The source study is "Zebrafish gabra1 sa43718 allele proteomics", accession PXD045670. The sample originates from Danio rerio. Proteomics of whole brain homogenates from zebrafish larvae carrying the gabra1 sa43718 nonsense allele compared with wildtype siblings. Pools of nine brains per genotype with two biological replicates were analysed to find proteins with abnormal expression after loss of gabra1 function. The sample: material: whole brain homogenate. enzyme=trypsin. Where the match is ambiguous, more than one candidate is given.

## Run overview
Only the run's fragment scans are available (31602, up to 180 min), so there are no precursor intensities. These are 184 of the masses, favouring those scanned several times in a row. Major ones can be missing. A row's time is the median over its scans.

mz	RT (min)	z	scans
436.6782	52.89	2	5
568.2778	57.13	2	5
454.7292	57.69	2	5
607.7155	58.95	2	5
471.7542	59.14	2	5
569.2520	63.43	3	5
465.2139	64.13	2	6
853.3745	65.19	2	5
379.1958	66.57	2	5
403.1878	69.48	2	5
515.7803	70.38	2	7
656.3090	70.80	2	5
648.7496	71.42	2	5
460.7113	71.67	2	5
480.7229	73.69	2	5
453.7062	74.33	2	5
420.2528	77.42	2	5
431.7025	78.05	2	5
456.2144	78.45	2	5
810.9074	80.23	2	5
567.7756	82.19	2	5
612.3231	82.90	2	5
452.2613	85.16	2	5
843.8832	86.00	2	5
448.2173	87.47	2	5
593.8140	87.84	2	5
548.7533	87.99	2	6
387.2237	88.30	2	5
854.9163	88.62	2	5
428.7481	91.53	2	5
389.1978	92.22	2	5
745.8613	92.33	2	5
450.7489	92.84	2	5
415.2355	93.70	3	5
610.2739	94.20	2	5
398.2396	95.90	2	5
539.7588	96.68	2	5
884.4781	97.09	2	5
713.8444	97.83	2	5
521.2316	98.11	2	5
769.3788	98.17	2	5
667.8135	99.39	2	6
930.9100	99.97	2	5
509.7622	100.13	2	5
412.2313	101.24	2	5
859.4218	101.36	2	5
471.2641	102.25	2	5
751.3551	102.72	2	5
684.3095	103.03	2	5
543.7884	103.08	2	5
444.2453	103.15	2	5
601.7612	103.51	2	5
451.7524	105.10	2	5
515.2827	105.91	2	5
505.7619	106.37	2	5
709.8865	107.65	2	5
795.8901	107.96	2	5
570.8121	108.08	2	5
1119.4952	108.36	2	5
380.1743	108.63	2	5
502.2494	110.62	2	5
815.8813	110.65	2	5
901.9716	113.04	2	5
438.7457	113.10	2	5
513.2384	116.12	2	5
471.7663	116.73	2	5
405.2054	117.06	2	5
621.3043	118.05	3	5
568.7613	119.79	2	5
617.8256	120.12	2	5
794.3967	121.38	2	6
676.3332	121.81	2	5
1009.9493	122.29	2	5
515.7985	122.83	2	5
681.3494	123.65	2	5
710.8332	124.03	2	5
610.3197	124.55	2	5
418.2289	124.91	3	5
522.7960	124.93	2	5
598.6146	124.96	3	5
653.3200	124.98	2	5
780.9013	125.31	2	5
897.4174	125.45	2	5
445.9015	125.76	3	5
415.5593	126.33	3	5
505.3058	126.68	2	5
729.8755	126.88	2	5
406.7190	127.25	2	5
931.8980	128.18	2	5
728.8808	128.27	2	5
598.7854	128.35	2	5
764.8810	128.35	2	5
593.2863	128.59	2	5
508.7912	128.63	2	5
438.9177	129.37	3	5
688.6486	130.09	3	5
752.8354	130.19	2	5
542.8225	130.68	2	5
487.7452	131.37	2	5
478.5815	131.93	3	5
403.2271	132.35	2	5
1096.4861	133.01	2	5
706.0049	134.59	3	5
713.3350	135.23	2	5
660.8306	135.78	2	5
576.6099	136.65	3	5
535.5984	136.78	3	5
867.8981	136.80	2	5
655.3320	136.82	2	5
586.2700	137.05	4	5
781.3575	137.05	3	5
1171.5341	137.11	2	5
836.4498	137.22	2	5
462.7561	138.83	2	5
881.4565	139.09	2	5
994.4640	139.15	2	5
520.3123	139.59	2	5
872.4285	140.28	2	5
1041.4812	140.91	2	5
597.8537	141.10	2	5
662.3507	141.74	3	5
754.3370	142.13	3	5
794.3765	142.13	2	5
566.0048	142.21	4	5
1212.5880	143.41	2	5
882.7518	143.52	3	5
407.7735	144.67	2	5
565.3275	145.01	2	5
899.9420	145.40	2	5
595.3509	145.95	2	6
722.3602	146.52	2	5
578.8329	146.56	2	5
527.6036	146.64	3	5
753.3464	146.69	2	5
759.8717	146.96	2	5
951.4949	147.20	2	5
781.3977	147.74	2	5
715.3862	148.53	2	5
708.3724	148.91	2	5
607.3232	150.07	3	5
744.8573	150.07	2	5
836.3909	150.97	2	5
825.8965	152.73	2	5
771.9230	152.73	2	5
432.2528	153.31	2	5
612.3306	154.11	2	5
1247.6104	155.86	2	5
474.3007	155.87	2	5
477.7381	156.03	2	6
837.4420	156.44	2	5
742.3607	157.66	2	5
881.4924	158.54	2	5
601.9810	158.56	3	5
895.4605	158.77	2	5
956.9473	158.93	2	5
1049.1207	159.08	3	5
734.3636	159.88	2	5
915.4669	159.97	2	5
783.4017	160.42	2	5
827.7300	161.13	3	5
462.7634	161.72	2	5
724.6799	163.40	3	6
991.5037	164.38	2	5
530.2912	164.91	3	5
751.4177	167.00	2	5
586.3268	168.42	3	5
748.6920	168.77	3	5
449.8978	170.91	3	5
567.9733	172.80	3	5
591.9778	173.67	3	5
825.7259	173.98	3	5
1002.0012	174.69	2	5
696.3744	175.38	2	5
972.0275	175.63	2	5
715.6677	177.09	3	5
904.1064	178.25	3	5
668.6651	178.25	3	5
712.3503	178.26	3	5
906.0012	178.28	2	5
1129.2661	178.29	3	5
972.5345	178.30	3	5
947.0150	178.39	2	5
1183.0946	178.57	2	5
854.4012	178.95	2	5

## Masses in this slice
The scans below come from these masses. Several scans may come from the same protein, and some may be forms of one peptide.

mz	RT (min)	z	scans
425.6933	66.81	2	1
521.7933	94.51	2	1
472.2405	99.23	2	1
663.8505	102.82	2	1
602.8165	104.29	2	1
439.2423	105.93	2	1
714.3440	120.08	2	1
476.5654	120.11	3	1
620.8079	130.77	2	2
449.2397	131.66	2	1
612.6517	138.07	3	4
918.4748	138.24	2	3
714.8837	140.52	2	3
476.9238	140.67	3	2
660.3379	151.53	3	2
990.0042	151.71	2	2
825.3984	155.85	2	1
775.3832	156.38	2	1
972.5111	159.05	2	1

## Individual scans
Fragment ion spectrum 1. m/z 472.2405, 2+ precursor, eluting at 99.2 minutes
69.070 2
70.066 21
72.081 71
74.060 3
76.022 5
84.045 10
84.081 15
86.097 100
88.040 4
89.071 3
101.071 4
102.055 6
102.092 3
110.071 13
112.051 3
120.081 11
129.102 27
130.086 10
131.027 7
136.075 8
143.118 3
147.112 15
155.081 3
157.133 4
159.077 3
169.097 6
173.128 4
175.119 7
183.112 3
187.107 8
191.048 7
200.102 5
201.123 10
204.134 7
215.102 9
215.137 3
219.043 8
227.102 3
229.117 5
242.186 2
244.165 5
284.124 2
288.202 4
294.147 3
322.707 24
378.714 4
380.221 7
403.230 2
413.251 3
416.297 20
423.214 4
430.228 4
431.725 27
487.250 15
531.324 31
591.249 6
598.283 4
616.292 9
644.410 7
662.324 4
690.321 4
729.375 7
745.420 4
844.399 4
Peak labels:
mz,ion
147.112,y1 +K
204.134,y2 +G
430.228,y4 +PE
487.250,y5 +G
616.292,y6 +E
729.375,y7 +I
844.399,y8 +D
215.102,b2 +VD
129.102,y1-H2O
130.086,y1-NH3
598.283,y6-H2O
187.107,a2
155.081,int. GP
201.123,int. DI-CO
227.102,int. PE
229.117,int. DI
284.124,int. EGP
70.066,immonium P
72.081,immonium V
84.045,immonium E-H2O
84.081,immonium K-NH3
86.097,immonium L/I
88.040,immonium D
102.055,immonium E
Candidate sequences:
* VDIEGPEGK: near certain

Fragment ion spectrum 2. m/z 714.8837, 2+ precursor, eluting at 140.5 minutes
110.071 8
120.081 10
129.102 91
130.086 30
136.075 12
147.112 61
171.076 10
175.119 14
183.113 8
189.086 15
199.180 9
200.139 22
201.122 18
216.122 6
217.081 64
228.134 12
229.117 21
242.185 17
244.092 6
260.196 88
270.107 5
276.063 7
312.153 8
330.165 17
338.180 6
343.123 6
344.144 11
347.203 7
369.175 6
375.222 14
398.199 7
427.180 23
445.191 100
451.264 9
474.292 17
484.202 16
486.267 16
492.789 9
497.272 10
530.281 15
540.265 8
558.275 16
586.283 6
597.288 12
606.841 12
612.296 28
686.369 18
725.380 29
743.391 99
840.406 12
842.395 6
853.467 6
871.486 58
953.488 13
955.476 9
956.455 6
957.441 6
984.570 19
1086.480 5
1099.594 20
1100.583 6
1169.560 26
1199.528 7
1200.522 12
Peak labels:
mz,ion
147.112,y1 +K
260.196,y2 +I
375.222,y3 +D
474.292,y4 +V
871.486,y8
984.570,y9 +I
492.789,y9 2+
1099.594,y10 +D
606.841,y11 2+ +I
217.081,b2 +TD
330.165,b3 +I
445.191,b4 +D
558.275,b5 +I
686.369,b6 +K
743.391,b7 +G
955.476,b9 +PD
1169.560,b11 +VD
129.102,y1-H2O
130.086,y1-NH3
242.185,y2-H2O
853.467,y8-H2O
312.153,b3-H2O
427.180,b4-H2O
540.265,b5-H2O
725.380,b7-H2O
189.086,a2
530.281,a5
201.122,int. DI-CO
229.117,int. DI
270.107,int. GPD
344.144,int. DID
369.175,int. GPDV
398.199,int. KGPD
Candidate sequences:
* TDIDIKGPDVDIK: near certain

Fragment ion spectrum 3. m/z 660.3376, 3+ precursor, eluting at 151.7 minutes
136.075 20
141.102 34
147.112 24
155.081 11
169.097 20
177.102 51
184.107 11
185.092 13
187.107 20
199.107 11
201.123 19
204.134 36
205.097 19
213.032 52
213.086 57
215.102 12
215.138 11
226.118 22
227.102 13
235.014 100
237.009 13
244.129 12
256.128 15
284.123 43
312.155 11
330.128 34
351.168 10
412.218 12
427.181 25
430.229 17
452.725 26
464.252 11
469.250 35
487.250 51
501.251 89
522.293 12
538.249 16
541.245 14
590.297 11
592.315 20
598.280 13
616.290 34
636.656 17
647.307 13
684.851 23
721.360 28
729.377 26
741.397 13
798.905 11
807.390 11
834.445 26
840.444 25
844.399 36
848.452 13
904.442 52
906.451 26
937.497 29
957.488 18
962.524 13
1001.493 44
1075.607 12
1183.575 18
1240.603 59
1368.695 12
Peak labels:
mz,ion
147.112,y1 +K
204.134,y2 +G
430.229,y4 +PE
487.250,y5 +G
244.129,y5 2+
616.290,y6 +E
729.377,y7 +I
844.399,y8 +D
957.488,y9 +I
1183.575,y11 +PE
1240.603,y12 +G
1368.695,y13 +K
684.851,y13 2+
741.397,y14 2+ +I
798.905,y15 2+ +D
636.656,y18 3+ +PDV
169.097,b2 +AP
284.123,b3 +D
187.107,y2-NH3
412.218,y4-H2O
598.280,y6-H2O
141.102,a2
256.128,a3
312.155,int. PDV
330.128,int. DVD
427.181,int. PDVD
Candidate sequences:
* APDVDIKGPEIDIEGPEGK: near certain

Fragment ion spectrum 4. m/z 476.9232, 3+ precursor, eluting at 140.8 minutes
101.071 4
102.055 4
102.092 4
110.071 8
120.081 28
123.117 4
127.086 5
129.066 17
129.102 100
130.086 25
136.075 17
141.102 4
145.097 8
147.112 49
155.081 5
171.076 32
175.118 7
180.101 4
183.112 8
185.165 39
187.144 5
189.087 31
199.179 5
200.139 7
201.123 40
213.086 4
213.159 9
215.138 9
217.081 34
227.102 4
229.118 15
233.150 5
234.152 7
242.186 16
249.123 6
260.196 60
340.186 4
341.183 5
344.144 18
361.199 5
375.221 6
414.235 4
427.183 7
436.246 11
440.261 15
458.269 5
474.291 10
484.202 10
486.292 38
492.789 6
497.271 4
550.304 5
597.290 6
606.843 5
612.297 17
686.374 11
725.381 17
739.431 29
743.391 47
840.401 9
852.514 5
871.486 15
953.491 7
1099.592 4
Same neutral mass as scan 2, in a different charge state and at about the same time. Recurring here: scan 2's y1, y2, y3, y4, y8, y9 2+, y10 and y11 2+.
Peak labels:
mz,ion
147.112,y1 +K
260.196,y2 +I
375.221,y3 +D
474.291,y4 +V
871.486,y8
436.246,y8 2+
492.789,y9 2+ +I
1099.592,y10 +D
550.304,y10 2+
606.843,y11 2+ +I
217.081,b2 +TD
686.374,b6
743.391,b7 +G
129.102,y1-H2O
130.086,y1-NH3
242.186,y2-H2O
427.183,b4-H2O
725.381,b7-H2O
189.087,a2
344.144,int. DID
414.235,int. DIKG
Candidate sequences:
* TDIDIKGPDVDIK: near certain

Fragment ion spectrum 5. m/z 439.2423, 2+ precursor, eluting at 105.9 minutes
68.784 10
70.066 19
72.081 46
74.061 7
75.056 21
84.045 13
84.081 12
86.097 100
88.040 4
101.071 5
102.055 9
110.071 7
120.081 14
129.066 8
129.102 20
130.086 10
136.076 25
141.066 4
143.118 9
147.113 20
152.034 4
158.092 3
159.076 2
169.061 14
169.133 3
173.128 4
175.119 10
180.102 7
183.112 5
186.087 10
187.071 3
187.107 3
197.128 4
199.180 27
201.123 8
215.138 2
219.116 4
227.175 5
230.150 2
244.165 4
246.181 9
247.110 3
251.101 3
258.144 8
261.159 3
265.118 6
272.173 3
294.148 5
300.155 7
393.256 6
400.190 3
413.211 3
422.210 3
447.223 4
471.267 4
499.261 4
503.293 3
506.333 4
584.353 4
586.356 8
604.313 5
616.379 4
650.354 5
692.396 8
Peak labels:
mz,ion
147.113,y1 +K
246.181,y2 +V
506.333,y4 +IF
692.396,y6 +GE
186.087,b2 +GQ
129.102,y1-H2O
130.086,y1-NH3
169.061,b2-NH3
158.092,a2
159.076,int. GE-CO
187.071,int. GE
261.159,int. IF
300.155,int. GEI
447.223,int. GEIF
72.081,immonium V
84.045,immonium E-H2O
84.081,immonium K-NH3
86.097,immonium L/I
101.071,immonium Q
102.055,immonium E
120.081,immonium F
Candidate sequences:
* GQGEIFVK: near certain

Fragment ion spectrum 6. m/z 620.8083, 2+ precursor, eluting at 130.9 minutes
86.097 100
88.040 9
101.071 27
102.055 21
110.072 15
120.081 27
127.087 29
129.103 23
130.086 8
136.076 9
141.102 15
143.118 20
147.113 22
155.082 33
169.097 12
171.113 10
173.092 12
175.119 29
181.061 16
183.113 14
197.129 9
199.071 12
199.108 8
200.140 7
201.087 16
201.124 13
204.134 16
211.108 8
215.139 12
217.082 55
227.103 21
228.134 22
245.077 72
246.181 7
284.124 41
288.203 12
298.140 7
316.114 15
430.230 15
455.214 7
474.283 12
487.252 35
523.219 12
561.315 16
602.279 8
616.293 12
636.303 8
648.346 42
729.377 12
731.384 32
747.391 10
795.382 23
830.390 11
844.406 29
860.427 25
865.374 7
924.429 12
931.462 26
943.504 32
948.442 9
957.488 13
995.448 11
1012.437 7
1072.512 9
Peak labels:
mz,ion
147.113,y1 +K
204.134,y2 +G
430.230,y4 +PE
487.252,y5 +G
616.293,y6 +E
729.377,y7 +I
844.406,y8 +D
957.488,y9 +I
155.082,b2 +GP
284.124,b3 +E
129.103,y1-H2O
130.086,y1-NH3
127.087,a2
455.214,int. PEID
86.097,immonium L/I
88.040,immonium D
102.055,immonium E
Candidate sequences:
* GPEIDIEGPEGK: toss-up
* GPELDIEGPEGK: toss-up
Mass alone cannot separate the I and L versions.
Probably co-isolated: DEAEM(+15.99)SSWIR (2+, m/z 620.27): y1 175.119, b2 245.077, y2 288.203, b3 316.114, y3 474.283, y4 561.315, y5 648.346, y6 795.382, y7 924.429

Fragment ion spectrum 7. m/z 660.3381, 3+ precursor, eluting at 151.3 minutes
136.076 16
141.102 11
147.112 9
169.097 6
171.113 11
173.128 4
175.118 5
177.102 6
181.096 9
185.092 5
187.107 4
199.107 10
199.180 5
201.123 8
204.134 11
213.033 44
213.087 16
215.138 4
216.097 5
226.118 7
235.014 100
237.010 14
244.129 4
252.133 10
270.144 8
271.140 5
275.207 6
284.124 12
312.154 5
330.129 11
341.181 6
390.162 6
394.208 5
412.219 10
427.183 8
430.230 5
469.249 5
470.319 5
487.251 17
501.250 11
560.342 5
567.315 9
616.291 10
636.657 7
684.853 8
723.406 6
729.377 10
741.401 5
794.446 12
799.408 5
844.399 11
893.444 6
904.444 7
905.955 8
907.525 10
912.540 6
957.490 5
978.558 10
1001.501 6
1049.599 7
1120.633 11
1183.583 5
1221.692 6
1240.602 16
The same precursor as scan 3 and at about the same time. The peaks in common include that scan's y7, y8, y9, y11, y12, y13 2+, y14 2+ and y18 3+.
Peak labels:
mz,ion
147.112,y1 +K
204.134,y2 +G
430.230,y4 +PE
487.251,y5 +G
244.129,y5 2+
616.291,y6 +E
729.377,y7 +I
844.399,y8 +D
957.490,y9 +I
1183.583,y11 +PE
1240.602,y12 +G
684.853,y13 2+ +K
741.401,y14 2+ +I
905.955,y17 2+ +DVD
636.657,y18 3+ +P
169.097,b2 +AP
284.124,b3 +D
187.107,y2-NH3
412.219,y4-H2O
141.102,a2
312.154,int. PDV
330.129,int. DVD
427.183,int. PDVD
Candidate sequences:
* APDVDIKGPEIDIEGPEGK: near certain

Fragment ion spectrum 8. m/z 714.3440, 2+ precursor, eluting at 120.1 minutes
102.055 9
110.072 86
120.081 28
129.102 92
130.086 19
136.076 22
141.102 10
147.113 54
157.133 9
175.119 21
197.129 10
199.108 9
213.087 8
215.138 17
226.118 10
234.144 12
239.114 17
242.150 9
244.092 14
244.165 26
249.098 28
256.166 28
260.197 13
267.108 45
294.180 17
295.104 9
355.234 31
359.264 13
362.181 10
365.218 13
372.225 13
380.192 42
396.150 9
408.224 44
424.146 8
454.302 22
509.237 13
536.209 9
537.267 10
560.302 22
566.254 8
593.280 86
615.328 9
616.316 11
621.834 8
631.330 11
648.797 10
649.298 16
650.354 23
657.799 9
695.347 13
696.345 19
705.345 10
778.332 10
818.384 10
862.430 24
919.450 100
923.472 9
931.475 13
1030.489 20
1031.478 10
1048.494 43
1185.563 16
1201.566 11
Peak labels:
mz,ion
147.113,y1 +K
294.180,y2 +F
408.224,y4 +GG
537.267,y5 +E
650.354,y6 +L
862.430,y8 +PD
919.450,y9 +G
1048.494,y10 +E
1185.563,y11 +H
593.280,y11 2+
657.799,y12 2+ +E
380.192,b3 +IEH
509.237,b4 +E
566.254,b5 +G
778.332,b7 +PD
129.102,y1-H2O
130.086,y1-NH3
1030.489,y10-H2O
648.797,y12-H2O 2+
362.181,b3-H2O
215.138,a2
213.087,int. PD
239.114,int. EH-CO
244.092,int. EGG
249.098,int. EH-H2O
267.108,int. EH
396.150,int. EHE
102.055,immonium E
110.072,immonium H
120.081,immonium F
Candidate sequences:
* IEHEGPDLEGGFK: near certain

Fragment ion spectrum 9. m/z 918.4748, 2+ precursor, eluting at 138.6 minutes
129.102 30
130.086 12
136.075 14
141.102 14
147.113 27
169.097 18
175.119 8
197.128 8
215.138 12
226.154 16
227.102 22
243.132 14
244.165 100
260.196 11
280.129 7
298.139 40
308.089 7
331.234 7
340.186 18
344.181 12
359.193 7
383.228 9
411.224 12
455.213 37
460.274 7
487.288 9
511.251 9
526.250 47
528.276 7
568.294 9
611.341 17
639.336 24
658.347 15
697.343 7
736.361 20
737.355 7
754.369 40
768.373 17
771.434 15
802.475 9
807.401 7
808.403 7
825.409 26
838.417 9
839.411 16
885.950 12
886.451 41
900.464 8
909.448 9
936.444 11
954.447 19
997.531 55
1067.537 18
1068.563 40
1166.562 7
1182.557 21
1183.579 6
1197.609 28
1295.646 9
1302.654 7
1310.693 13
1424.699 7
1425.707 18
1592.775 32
Peak labels:
mz,ion
147.113,y1 +K
244.165,y2 +P
359.193,y3 +D
487.288,y4 +K
771.434,y7 +GNI
997.531,y9 +PE
1068.563,y10 +A
1197.609,y11 +E
1310.693,y12 +I
1425.707,y13 +D
169.097,b2 +AP
298.139,b3 +E
411.224,b4 +L
526.250,b5 +D
639.336,b6 +I
768.373,b7 +E
839.411,b8 +A
1592.775,b15
129.102,y1-H2O
130.086,y1-NH3
226.154,y2-H2O
280.129,b3-H2O
141.102,a2
383.228,a4
611.341,a6
215.138,int. EL-CO
227.102,int. PE
243.132,int. EL
340.186,int. PEL
455.213,int. PELD
511.251,int. PEGNI
568.294,int. PELDI
697.343,int. PELDIE
Candidate sequences:
* APELDIEAPEGNIKDPK: near certain

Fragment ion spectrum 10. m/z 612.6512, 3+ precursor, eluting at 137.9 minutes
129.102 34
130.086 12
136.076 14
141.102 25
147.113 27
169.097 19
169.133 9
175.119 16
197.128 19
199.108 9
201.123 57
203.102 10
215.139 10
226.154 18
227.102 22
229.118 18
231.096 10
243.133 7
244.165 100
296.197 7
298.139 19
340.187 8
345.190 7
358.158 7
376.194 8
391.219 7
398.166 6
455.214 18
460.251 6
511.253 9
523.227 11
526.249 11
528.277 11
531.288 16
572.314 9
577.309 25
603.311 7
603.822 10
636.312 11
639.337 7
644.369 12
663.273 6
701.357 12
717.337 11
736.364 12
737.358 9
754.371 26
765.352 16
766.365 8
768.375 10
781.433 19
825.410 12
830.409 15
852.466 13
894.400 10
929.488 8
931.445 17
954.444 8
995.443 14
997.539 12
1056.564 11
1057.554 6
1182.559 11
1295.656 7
The same neutral mass as scan 9, in a different charge state. Shared peaks include scan 9's b2, b3, b5, b6, b7, y1 and y2.
Peak labels:
mz,ion
147.113,y1 +K
244.165,y2 +P
169.097,b2 +AP
298.139,b3 +E
526.249,b5 +LD
639.337,b6 +I
768.375,b7 +E
129.102,y1-H2O
130.086,y1-NH3
226.154,y2-H2O
141.102,a2
340.187,int. PEL
358.158,int. ELD
398.166,int. PEGN
455.214,int. PELD
511.253,int. PEGNI
Candidate sequences:
* APELDIEAPEGNIKDPK: near certain

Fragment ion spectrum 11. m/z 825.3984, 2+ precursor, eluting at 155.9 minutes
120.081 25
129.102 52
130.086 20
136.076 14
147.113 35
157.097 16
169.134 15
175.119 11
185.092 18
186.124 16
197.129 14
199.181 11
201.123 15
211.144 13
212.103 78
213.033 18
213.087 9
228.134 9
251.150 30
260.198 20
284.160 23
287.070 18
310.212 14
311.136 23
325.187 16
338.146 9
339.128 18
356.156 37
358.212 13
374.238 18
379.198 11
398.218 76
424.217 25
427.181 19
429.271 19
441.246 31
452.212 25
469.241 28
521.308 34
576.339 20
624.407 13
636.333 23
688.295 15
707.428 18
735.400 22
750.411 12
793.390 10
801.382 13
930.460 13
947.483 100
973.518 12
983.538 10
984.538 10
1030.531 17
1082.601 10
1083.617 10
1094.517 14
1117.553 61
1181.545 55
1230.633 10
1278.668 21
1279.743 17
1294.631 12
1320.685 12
Peak labels:
mz,ion
147.113,y1 +K
260.198,y2 +L
374.238,y3 +N
521.308,y4 +F
636.333,y5 +D
735.400,y6 +V
947.483,y8 +PD
1094.517,y9 +M(+15.99)
1181.545,y10 +S
1294.631,y11 +I
356.156,b4
469.241,b5 +I
129.102,y1-H2O
130.086,y1-NH3
930.460,y8-NH3
1117.553,y10-CH4SO
1230.633,y11-CH4SO
338.146,b4-H2O
339.128,b4-NH3
452.212,b5-NH3
441.246,a5
793.390,p-CH4SO 2+
325.187,int. PNI
427.181,int. PDVD
688.295,int. PDVDFN
120.081,immonium F
Candidate sequences:
* SGPNISM(+15.99)PDVDFNLK: toss-up
* SGPNISM(+15.99)PDVDFNIK: toss-up
Mass alone cannot separate the I and L versions.

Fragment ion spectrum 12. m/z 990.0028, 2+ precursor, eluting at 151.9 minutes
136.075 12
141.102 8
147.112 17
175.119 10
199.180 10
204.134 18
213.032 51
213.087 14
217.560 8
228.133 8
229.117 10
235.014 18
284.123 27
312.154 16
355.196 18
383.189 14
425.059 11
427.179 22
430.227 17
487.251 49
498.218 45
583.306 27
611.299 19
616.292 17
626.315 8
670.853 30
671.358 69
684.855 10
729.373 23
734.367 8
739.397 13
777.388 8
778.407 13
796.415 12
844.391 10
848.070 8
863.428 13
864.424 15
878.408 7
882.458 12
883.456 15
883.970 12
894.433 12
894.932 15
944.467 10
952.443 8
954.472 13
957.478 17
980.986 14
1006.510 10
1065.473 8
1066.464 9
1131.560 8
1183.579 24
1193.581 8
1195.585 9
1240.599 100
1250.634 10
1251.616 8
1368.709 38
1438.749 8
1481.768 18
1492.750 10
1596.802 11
The same neutral mass as scan 3, at another charge and at about the same time. Shared peaks include that scan's y6, y7, y8, y9, y11, y12, y13 and y13 2+.
Peak labels:
mz,ion
147.112,y1 +K
204.134,y2 +G
430.227,y4 +PE
487.251,y5 +G
616.292,y6 +E
729.373,y7 +I
844.391,y8 +D
957.478,y9 +I
1183.579,y11 +PE
1240.599,y12 +G
1368.709,y13 +K
684.855,y13 2+
1481.768,y14 +I
1596.802,y15 +D
954.472,y18 2+ +PDV
284.123,b3 +APD
383.189,b4 +V
498.218,b5 +D
611.299,b6 +I
739.397,b7 +K
796.415,b8 +G
1250.634,b12
1492.750,b14 +IE
778.407,b8-H2O
141.102,a2
355.196,a4
583.306,a6
980.986,p-H2O 2+
213.087,int. PD
229.117,int. DI
312.154,int. PDV
427.179,int. PDVD
Candidate sequences:
* APDVDIKGPEIDIEGPEGK: near certain

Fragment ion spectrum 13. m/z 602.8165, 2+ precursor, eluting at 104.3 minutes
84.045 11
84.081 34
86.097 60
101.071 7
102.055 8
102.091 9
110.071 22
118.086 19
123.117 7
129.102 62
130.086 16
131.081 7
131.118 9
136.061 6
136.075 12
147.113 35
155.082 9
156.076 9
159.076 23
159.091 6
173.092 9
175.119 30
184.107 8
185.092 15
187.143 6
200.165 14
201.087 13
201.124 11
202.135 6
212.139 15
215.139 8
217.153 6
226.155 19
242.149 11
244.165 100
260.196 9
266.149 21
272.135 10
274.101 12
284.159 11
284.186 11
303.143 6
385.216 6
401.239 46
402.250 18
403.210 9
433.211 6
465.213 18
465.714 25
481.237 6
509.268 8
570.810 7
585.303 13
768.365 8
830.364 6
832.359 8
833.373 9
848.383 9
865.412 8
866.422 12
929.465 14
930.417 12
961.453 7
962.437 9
Peak labels:
mz,ion
147.113,y1 +K
244.165,y2 +P
848.383,b8
481.237,b9 2+ +I
129.102,y1-H2O
130.086,y1-NH3
226.155,y2-H2O
212.139,b2-CH4SO
830.364,b8-H2O
84.081,immonium K-NH3
86.097,immonium L/I
Candidate sequences:
* M(+15.99)KGDVDVSIPK: very likely

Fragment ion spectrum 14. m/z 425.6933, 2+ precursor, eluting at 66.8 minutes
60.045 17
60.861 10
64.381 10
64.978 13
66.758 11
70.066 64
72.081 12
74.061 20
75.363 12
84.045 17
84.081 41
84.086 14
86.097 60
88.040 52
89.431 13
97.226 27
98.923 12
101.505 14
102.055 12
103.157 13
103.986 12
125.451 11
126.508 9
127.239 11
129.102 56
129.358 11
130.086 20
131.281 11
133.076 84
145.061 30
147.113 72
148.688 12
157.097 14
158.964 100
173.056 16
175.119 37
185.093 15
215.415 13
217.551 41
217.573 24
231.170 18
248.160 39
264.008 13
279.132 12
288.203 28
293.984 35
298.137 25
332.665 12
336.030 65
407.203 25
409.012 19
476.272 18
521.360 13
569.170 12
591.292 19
Peak labels:
mz,ion
147.113,y1 +K
248.160,y2 +T
476.272,y4 +DL
591.292,y5 +D
173.056,b2 +DG
129.102,y1-H2O
130.086,y1-NH3
88.040,a1
145.061,a2
60.045,immonium S
74.061,immonium T
84.081,immonium K-NH3
86.097,immonium L/I
Candidate sequences:
* DGSDDLTK: likely

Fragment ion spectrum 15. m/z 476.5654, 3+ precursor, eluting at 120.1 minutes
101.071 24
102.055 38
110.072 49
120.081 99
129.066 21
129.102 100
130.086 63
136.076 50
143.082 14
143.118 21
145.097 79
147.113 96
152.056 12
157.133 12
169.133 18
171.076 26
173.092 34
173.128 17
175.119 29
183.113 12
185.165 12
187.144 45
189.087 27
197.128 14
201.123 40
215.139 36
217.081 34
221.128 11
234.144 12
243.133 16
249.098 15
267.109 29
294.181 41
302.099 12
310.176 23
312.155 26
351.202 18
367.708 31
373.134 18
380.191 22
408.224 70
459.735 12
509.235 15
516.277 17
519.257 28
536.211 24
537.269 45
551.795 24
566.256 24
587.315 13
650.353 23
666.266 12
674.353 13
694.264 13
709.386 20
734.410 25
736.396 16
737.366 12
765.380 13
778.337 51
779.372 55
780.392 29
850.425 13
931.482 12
The same neutral mass as scan 8, in a different charge state and at about the same time. Recurring here: that scan's b4, b5, b7, y1, y2, y4, y5 and y6.
Peak labels:
mz,ion
147.113,y1 +K
294.181,y2 +F
351.202,y3 +G
408.224,y4 +G
537.269,y5 +E
650.353,y6 +L
765.380,y7 +D
243.133,b2 +IE
380.191,b3 +H
509.235,b4 +E
566.256,b5 +G
778.337,b7 +PD
129.102,y1-H2O
130.086,y1-NH3
519.257,y5-H2O
215.139,a2
102.055,immonium E
110.072,immonium H
120.081,immonium F
Candidate sequences:
* IEHEGPDLEGGFK: near certain

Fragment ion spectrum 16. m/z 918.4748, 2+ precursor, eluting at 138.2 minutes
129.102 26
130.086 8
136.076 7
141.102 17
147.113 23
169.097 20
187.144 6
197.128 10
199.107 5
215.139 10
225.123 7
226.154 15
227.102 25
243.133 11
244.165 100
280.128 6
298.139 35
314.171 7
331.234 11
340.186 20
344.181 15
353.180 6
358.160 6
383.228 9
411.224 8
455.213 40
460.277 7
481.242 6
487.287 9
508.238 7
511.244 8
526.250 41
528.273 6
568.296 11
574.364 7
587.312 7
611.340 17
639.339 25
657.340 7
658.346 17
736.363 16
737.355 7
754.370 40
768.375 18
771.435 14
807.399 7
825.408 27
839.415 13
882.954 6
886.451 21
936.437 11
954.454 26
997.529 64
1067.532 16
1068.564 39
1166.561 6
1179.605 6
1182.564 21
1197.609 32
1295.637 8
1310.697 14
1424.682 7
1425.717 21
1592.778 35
The same precursor as scan 9 and at about the same time. Shared peaks include that scan's y2, y4, y7, y9, y10, y11, y12 and y13.
Peak labels:
mz,ion
147.113,y1 +K
244.165,y2 +P
487.287,y4 +KD
771.435,y7 +GNI
997.529,y9 +PE
1068.564,y10 +A
1197.609,y11 +E
1310.697,y12 +I
1425.717,y13 +D
882.954,y16 2+ +PEL
169.097,b2 +AP
298.139,b3 +E
411.224,b4 +L
526.250,b5 +D
639.339,b6 +I
768.375,b7 +E
839.415,b8 +A
1592.778,b15
129.102,y1-H2O
130.086,y1-NH3
226.154,y2-H2O
1179.605,y11-H2O
280.128,b3-H2O
508.238,b5-H2O
141.102,a2
383.228,a4
611.340,a6
199.107,int. PE-CO
215.139,int. EL-CO
225.123,int. EL-H2O
227.102,int. PE
243.133,int. EL
314.171,int. IEA
340.186,int. PEL
358.160,int. ELD
455.213,int. PELD
568.296,int. PELDI
Candidate sequences:
* APELDIEAPEGNIKDPK: near certain

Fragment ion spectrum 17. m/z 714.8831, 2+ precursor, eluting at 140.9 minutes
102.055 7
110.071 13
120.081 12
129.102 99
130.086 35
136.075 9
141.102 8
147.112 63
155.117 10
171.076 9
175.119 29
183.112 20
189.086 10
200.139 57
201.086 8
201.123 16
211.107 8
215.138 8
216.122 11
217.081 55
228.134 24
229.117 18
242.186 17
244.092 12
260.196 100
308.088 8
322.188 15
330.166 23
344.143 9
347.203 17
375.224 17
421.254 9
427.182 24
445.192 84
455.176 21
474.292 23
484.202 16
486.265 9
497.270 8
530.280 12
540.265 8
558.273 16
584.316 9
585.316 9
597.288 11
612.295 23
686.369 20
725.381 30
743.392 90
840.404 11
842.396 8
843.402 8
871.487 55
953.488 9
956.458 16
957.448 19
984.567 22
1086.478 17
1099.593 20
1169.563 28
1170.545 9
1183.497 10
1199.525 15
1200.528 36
Same precursor as scan 2 and at about the same time. The peaks in common include that scan's b11, y1, y2, y3, y4, y8, y9 and y10.
Peak labels:
mz,ion
147.112,y1 +K
260.196,y2 +I
375.224,y3 +D
474.292,y4 +V
871.487,y8
984.567,y9 +I
1099.593,y10 +D
217.081,b2 +TD
330.166,b3 +I
445.192,b4 +D
558.273,b5 +I
686.369,b6 +K
743.392,b7 +G
1169.563,b11
129.102,y1-H2O
130.086,y1-NH3
242.186,y2-H2O
427.182,b4-H2O
540.265,b5-H2O
725.381,b7-H2O
189.086,a2
530.280,a5
201.123,int. DI-CO
229.117,int. DI
344.143,int. DID
Candidate sequences:
* TDIDIKGPDVDIK: near certain

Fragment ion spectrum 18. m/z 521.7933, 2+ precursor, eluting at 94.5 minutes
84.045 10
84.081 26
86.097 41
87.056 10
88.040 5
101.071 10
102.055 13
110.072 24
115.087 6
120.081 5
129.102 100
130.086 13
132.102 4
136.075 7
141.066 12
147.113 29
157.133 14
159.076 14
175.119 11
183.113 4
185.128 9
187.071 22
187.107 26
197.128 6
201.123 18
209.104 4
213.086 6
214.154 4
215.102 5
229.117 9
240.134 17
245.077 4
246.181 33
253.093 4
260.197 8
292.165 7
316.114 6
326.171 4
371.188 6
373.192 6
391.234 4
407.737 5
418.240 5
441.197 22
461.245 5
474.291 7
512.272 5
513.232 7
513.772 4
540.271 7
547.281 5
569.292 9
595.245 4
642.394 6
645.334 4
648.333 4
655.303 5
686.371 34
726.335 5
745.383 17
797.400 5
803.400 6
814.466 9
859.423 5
Peak labels:
mz,ion
147.113,y1 +K
246.181,y2 +V
474.291,y4 +ID
686.371,y6 +PD
814.466,y7 +K
407.737,y7 2+
229.117,b2 +VE
569.292,b5 +KPD
797.400,b7 +ID
129.102,y1-H2O
130.086,y1-NH3
201.123,a2
326.171,int. PDI
441.197,int. PDID
84.045,immonium E-H2O
84.081,immonium K-NH3
86.097,immonium L/I
88.040,immonium D
102.055,immonium E
Candidate sequences:
* VEKPDIDVK: near certain

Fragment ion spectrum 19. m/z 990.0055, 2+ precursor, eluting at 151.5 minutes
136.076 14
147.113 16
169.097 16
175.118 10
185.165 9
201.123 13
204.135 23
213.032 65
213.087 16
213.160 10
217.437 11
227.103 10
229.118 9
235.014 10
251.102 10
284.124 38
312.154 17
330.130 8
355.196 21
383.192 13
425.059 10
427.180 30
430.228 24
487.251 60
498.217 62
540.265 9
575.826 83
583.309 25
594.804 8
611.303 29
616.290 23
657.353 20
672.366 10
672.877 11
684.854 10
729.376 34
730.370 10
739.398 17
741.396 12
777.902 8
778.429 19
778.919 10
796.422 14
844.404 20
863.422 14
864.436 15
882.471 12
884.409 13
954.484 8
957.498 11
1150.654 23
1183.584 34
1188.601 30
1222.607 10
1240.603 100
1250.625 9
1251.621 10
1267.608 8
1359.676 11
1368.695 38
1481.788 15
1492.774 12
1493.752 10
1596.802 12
The same neutral mass as scan 7, at another charge and at about the same time. Shared peaks include that scan's y6, y7, y8, y9, y11, y12, y13 2+ and y14 2+.
Peak labels:
mz,ion
147.113,y1 +K
204.135,y2 +G
430.228,y4 +PE
487.251,y5 +G
616.290,y6 +E
729.376,y7 +I
844.404,y8 +D
957.498,y9 +I
1183.584,y11 +PE
1240.603,y12 +G
1368.695,y13 +K
684.854,y13 2+
1481.788,y14 +I
741.396,y14 2+
1596.802,y15 +D
954.484,y18 2+ +PDV
169.097,b2 +AP
284.124,b3 +D
383.192,b4 +V
498.217,b5 +D
611.303,b6 +I
739.398,b7 +K
796.422,b8 +G
1250.625,b12
1222.607,y12-H2O
355.196,a4
583.309,a6
201.123,int. DI-CO
213.087,int. PD
227.103,int. PE
229.118,int. DI
312.154,int. PDV
330.130,int. DVD
427.180,int. PDVD
540.265,int. PDVDI
1251.621,b12 13C
Candidate sequences:
* APDVDIKGPEIDIEGPEGK: near certain

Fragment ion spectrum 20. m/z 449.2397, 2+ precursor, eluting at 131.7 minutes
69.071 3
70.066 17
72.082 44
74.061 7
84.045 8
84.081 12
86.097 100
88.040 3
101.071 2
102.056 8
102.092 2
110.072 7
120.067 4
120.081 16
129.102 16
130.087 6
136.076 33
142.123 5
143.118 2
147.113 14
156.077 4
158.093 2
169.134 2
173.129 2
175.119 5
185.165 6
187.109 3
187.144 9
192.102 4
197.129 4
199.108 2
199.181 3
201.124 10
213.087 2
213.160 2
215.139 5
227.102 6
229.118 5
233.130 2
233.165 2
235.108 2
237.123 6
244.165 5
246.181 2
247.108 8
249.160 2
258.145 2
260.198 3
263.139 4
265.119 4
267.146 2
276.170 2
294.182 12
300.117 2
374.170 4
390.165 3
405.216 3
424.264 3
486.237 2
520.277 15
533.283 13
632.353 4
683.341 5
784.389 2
Peak labels:
mz,ion
147.113,y1 +K
294.182,y2 +F
520.277,y4 +PE
683.341,y5 +Y
784.389,y6 +T
215.139,b2 +IT
129.102,y1-H2O
130.087,y1-NH3
276.170,y2-H2O
405.216,y3-H2O
197.129,b2-H2O
187.144,a2
199.108,int. PE-CO
227.102,int. PE
237.123,int. TY-CO
247.108,int. TY-H2O
265.119,int. TY
374.170,int. PEF
390.165,int. YPE
70.066,immonium P
74.061,immonium T
84.045,immonium E-H2O
84.081,immonium K-NH3
86.097,immonium L/I
102.056,immonium E
120.081,immonium F
136.076,immonium Y
Candidate sequences:
* ITYPEFK: near certain

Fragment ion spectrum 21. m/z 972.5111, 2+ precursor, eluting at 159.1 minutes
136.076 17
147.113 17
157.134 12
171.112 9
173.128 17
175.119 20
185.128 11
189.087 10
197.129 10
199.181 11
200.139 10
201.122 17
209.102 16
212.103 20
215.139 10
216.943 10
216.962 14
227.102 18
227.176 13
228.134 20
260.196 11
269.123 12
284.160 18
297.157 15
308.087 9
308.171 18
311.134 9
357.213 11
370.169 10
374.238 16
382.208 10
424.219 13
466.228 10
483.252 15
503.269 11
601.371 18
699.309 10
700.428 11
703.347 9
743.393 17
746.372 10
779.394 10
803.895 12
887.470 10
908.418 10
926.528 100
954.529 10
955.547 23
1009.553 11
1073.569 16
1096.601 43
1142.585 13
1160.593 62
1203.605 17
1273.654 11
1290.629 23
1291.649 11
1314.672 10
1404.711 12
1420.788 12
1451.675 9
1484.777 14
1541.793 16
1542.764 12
Peak labels:
mz,ion
147.113,y1 +K
260.196,y2 +I
374.238,y3 +N
601.371,y5 +NL
700.428,y6 +V
926.528,y8 +PE
1073.569,y9 +M(+15.99)
1160.593,y10 +S
1484.777,y13 +PNI
1541.793,y14 +G
189.087,b2 +TS
357.213,y3-NH3
1096.601,y10-CH4SO
1142.585,y10-H2O
284.160,b3-H2O
269.123,int. GPN
370.169,int. TGPN
382.208,int. GPNI
Candidate sequences:
* TSITGPNISM(+15.99)PEVNLNIK: near certain

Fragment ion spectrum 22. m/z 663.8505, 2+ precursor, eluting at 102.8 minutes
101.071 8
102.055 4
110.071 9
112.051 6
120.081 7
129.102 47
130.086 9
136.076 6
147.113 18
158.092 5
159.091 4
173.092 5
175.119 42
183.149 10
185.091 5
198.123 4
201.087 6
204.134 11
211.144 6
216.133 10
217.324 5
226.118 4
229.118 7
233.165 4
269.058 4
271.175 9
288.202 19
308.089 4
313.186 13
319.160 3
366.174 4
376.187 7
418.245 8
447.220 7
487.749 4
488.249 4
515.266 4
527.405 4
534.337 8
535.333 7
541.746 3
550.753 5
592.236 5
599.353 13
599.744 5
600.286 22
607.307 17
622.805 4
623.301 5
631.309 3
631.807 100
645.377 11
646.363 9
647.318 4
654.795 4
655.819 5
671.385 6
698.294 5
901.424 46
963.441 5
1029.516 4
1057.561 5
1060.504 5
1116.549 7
Peak labels:
mz,ion
147.113,y1 +K
204.134,y2 +G
319.160,y3 +D
447.220,y5 +GA
901.424,y9
1029.516,y10 +K
515.266,y10 2+
1116.549,y11 +S
607.307,y12 2+ +P
211.144,b2 +LP
129.102,y1-H2O
130.086,y1-NH3
183.149,a2
313.186,int. PSK
102.055,immonium E
Candidate sequences:
* LPSKPDIEGADGK: near certain

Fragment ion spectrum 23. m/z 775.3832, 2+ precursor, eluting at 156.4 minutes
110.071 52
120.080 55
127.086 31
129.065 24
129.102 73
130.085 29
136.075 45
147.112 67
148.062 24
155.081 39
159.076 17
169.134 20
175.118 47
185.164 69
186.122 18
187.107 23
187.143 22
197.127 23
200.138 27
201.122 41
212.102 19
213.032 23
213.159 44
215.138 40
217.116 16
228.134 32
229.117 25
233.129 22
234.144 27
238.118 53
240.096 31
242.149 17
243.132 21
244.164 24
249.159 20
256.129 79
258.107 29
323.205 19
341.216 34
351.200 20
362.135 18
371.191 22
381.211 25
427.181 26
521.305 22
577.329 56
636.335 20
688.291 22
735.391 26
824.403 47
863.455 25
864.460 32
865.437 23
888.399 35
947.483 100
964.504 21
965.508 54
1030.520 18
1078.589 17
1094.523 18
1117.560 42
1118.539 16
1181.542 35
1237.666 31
Peak labels:
mz,ion
147.112,y1 +K
521.305,y4 +FNL
636.335,y5 +D
735.391,y6 +V
947.483,y8 +PD
1094.523,y9 +M(+15.99)
1181.542,y10 +S
155.081,b2 +GP
256.129,b3 +T
129.102,y1-H2O
130.085,y1-NH3
1030.520,y9-CH4SO
238.118,b3-H2O
351.200,b4-H2O
127.086,a2
228.134,a3
427.181,int. PDVD
688.291,int. PDVDFN
120.080,immonium F
Candidate sequences:
* GPTISM(+15.99)PDVDFNLK: near certain

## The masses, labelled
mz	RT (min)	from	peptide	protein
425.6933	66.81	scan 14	DGSDDLTK (uncertain)	ahnak, if the peptide is right
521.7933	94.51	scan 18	VEKPDIDVK	ahnak
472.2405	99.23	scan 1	VDIEGPEGK	ahnak
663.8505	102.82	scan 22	LPSKPDIEGADGK	ahnak
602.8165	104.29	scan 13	M(+15.99)KGDVDVSIPK	ahnak
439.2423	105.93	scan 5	GQGEIFVK	ahnak
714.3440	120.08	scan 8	IEHEGPDLEGGFK	ahnak
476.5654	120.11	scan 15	IEHEGPDLEGGFK	ahnak
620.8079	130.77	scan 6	GPEIDIEGPEGK (I or L uncertain)	ahnak
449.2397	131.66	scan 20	ITYPEFK	ahnak
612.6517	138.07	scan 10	APELDIEAPEGNIKDPK	ahnak
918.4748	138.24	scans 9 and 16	APELDIEAPEGNIKDPK	ahnak
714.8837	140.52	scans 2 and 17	TDIDIKGPDVDIK	ahnak
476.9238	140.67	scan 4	TDIDIKGPDVDIK	ahnak
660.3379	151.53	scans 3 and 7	APDVDIKGPEIDIEGPEGK	ahnak
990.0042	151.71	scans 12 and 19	APDVDIKGPEIDIEGPEGK	ahnak
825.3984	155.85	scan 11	SGPNISM(+15.99)PDVDFNLK (I or L uncertain)	ahnak
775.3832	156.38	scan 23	GPTISM(+15.99)PDVDFNLK	ahnak
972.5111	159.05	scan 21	TSITGPNISM(+15.99)PEVNLNIK	ahnak

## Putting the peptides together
- Scans 1, 2, 3, 4, 5, 6, 7, 8, 9, 10, 11, 12, 13, 15, 16, 17, 18, 19, 20, 21, 22 and 23: 14 peptides of AHNAK nucleoprotein (ahnak, F1QZ50). These scans cover residues 29-36, 686-705, 707-724, 1017-1031, 1055-1067, 1131-1144, 1148-1158, 1175-1183, 1264-1272, 1398-1416 and 1506-1535 of its 6417 residues. Scan 14 may belong here too.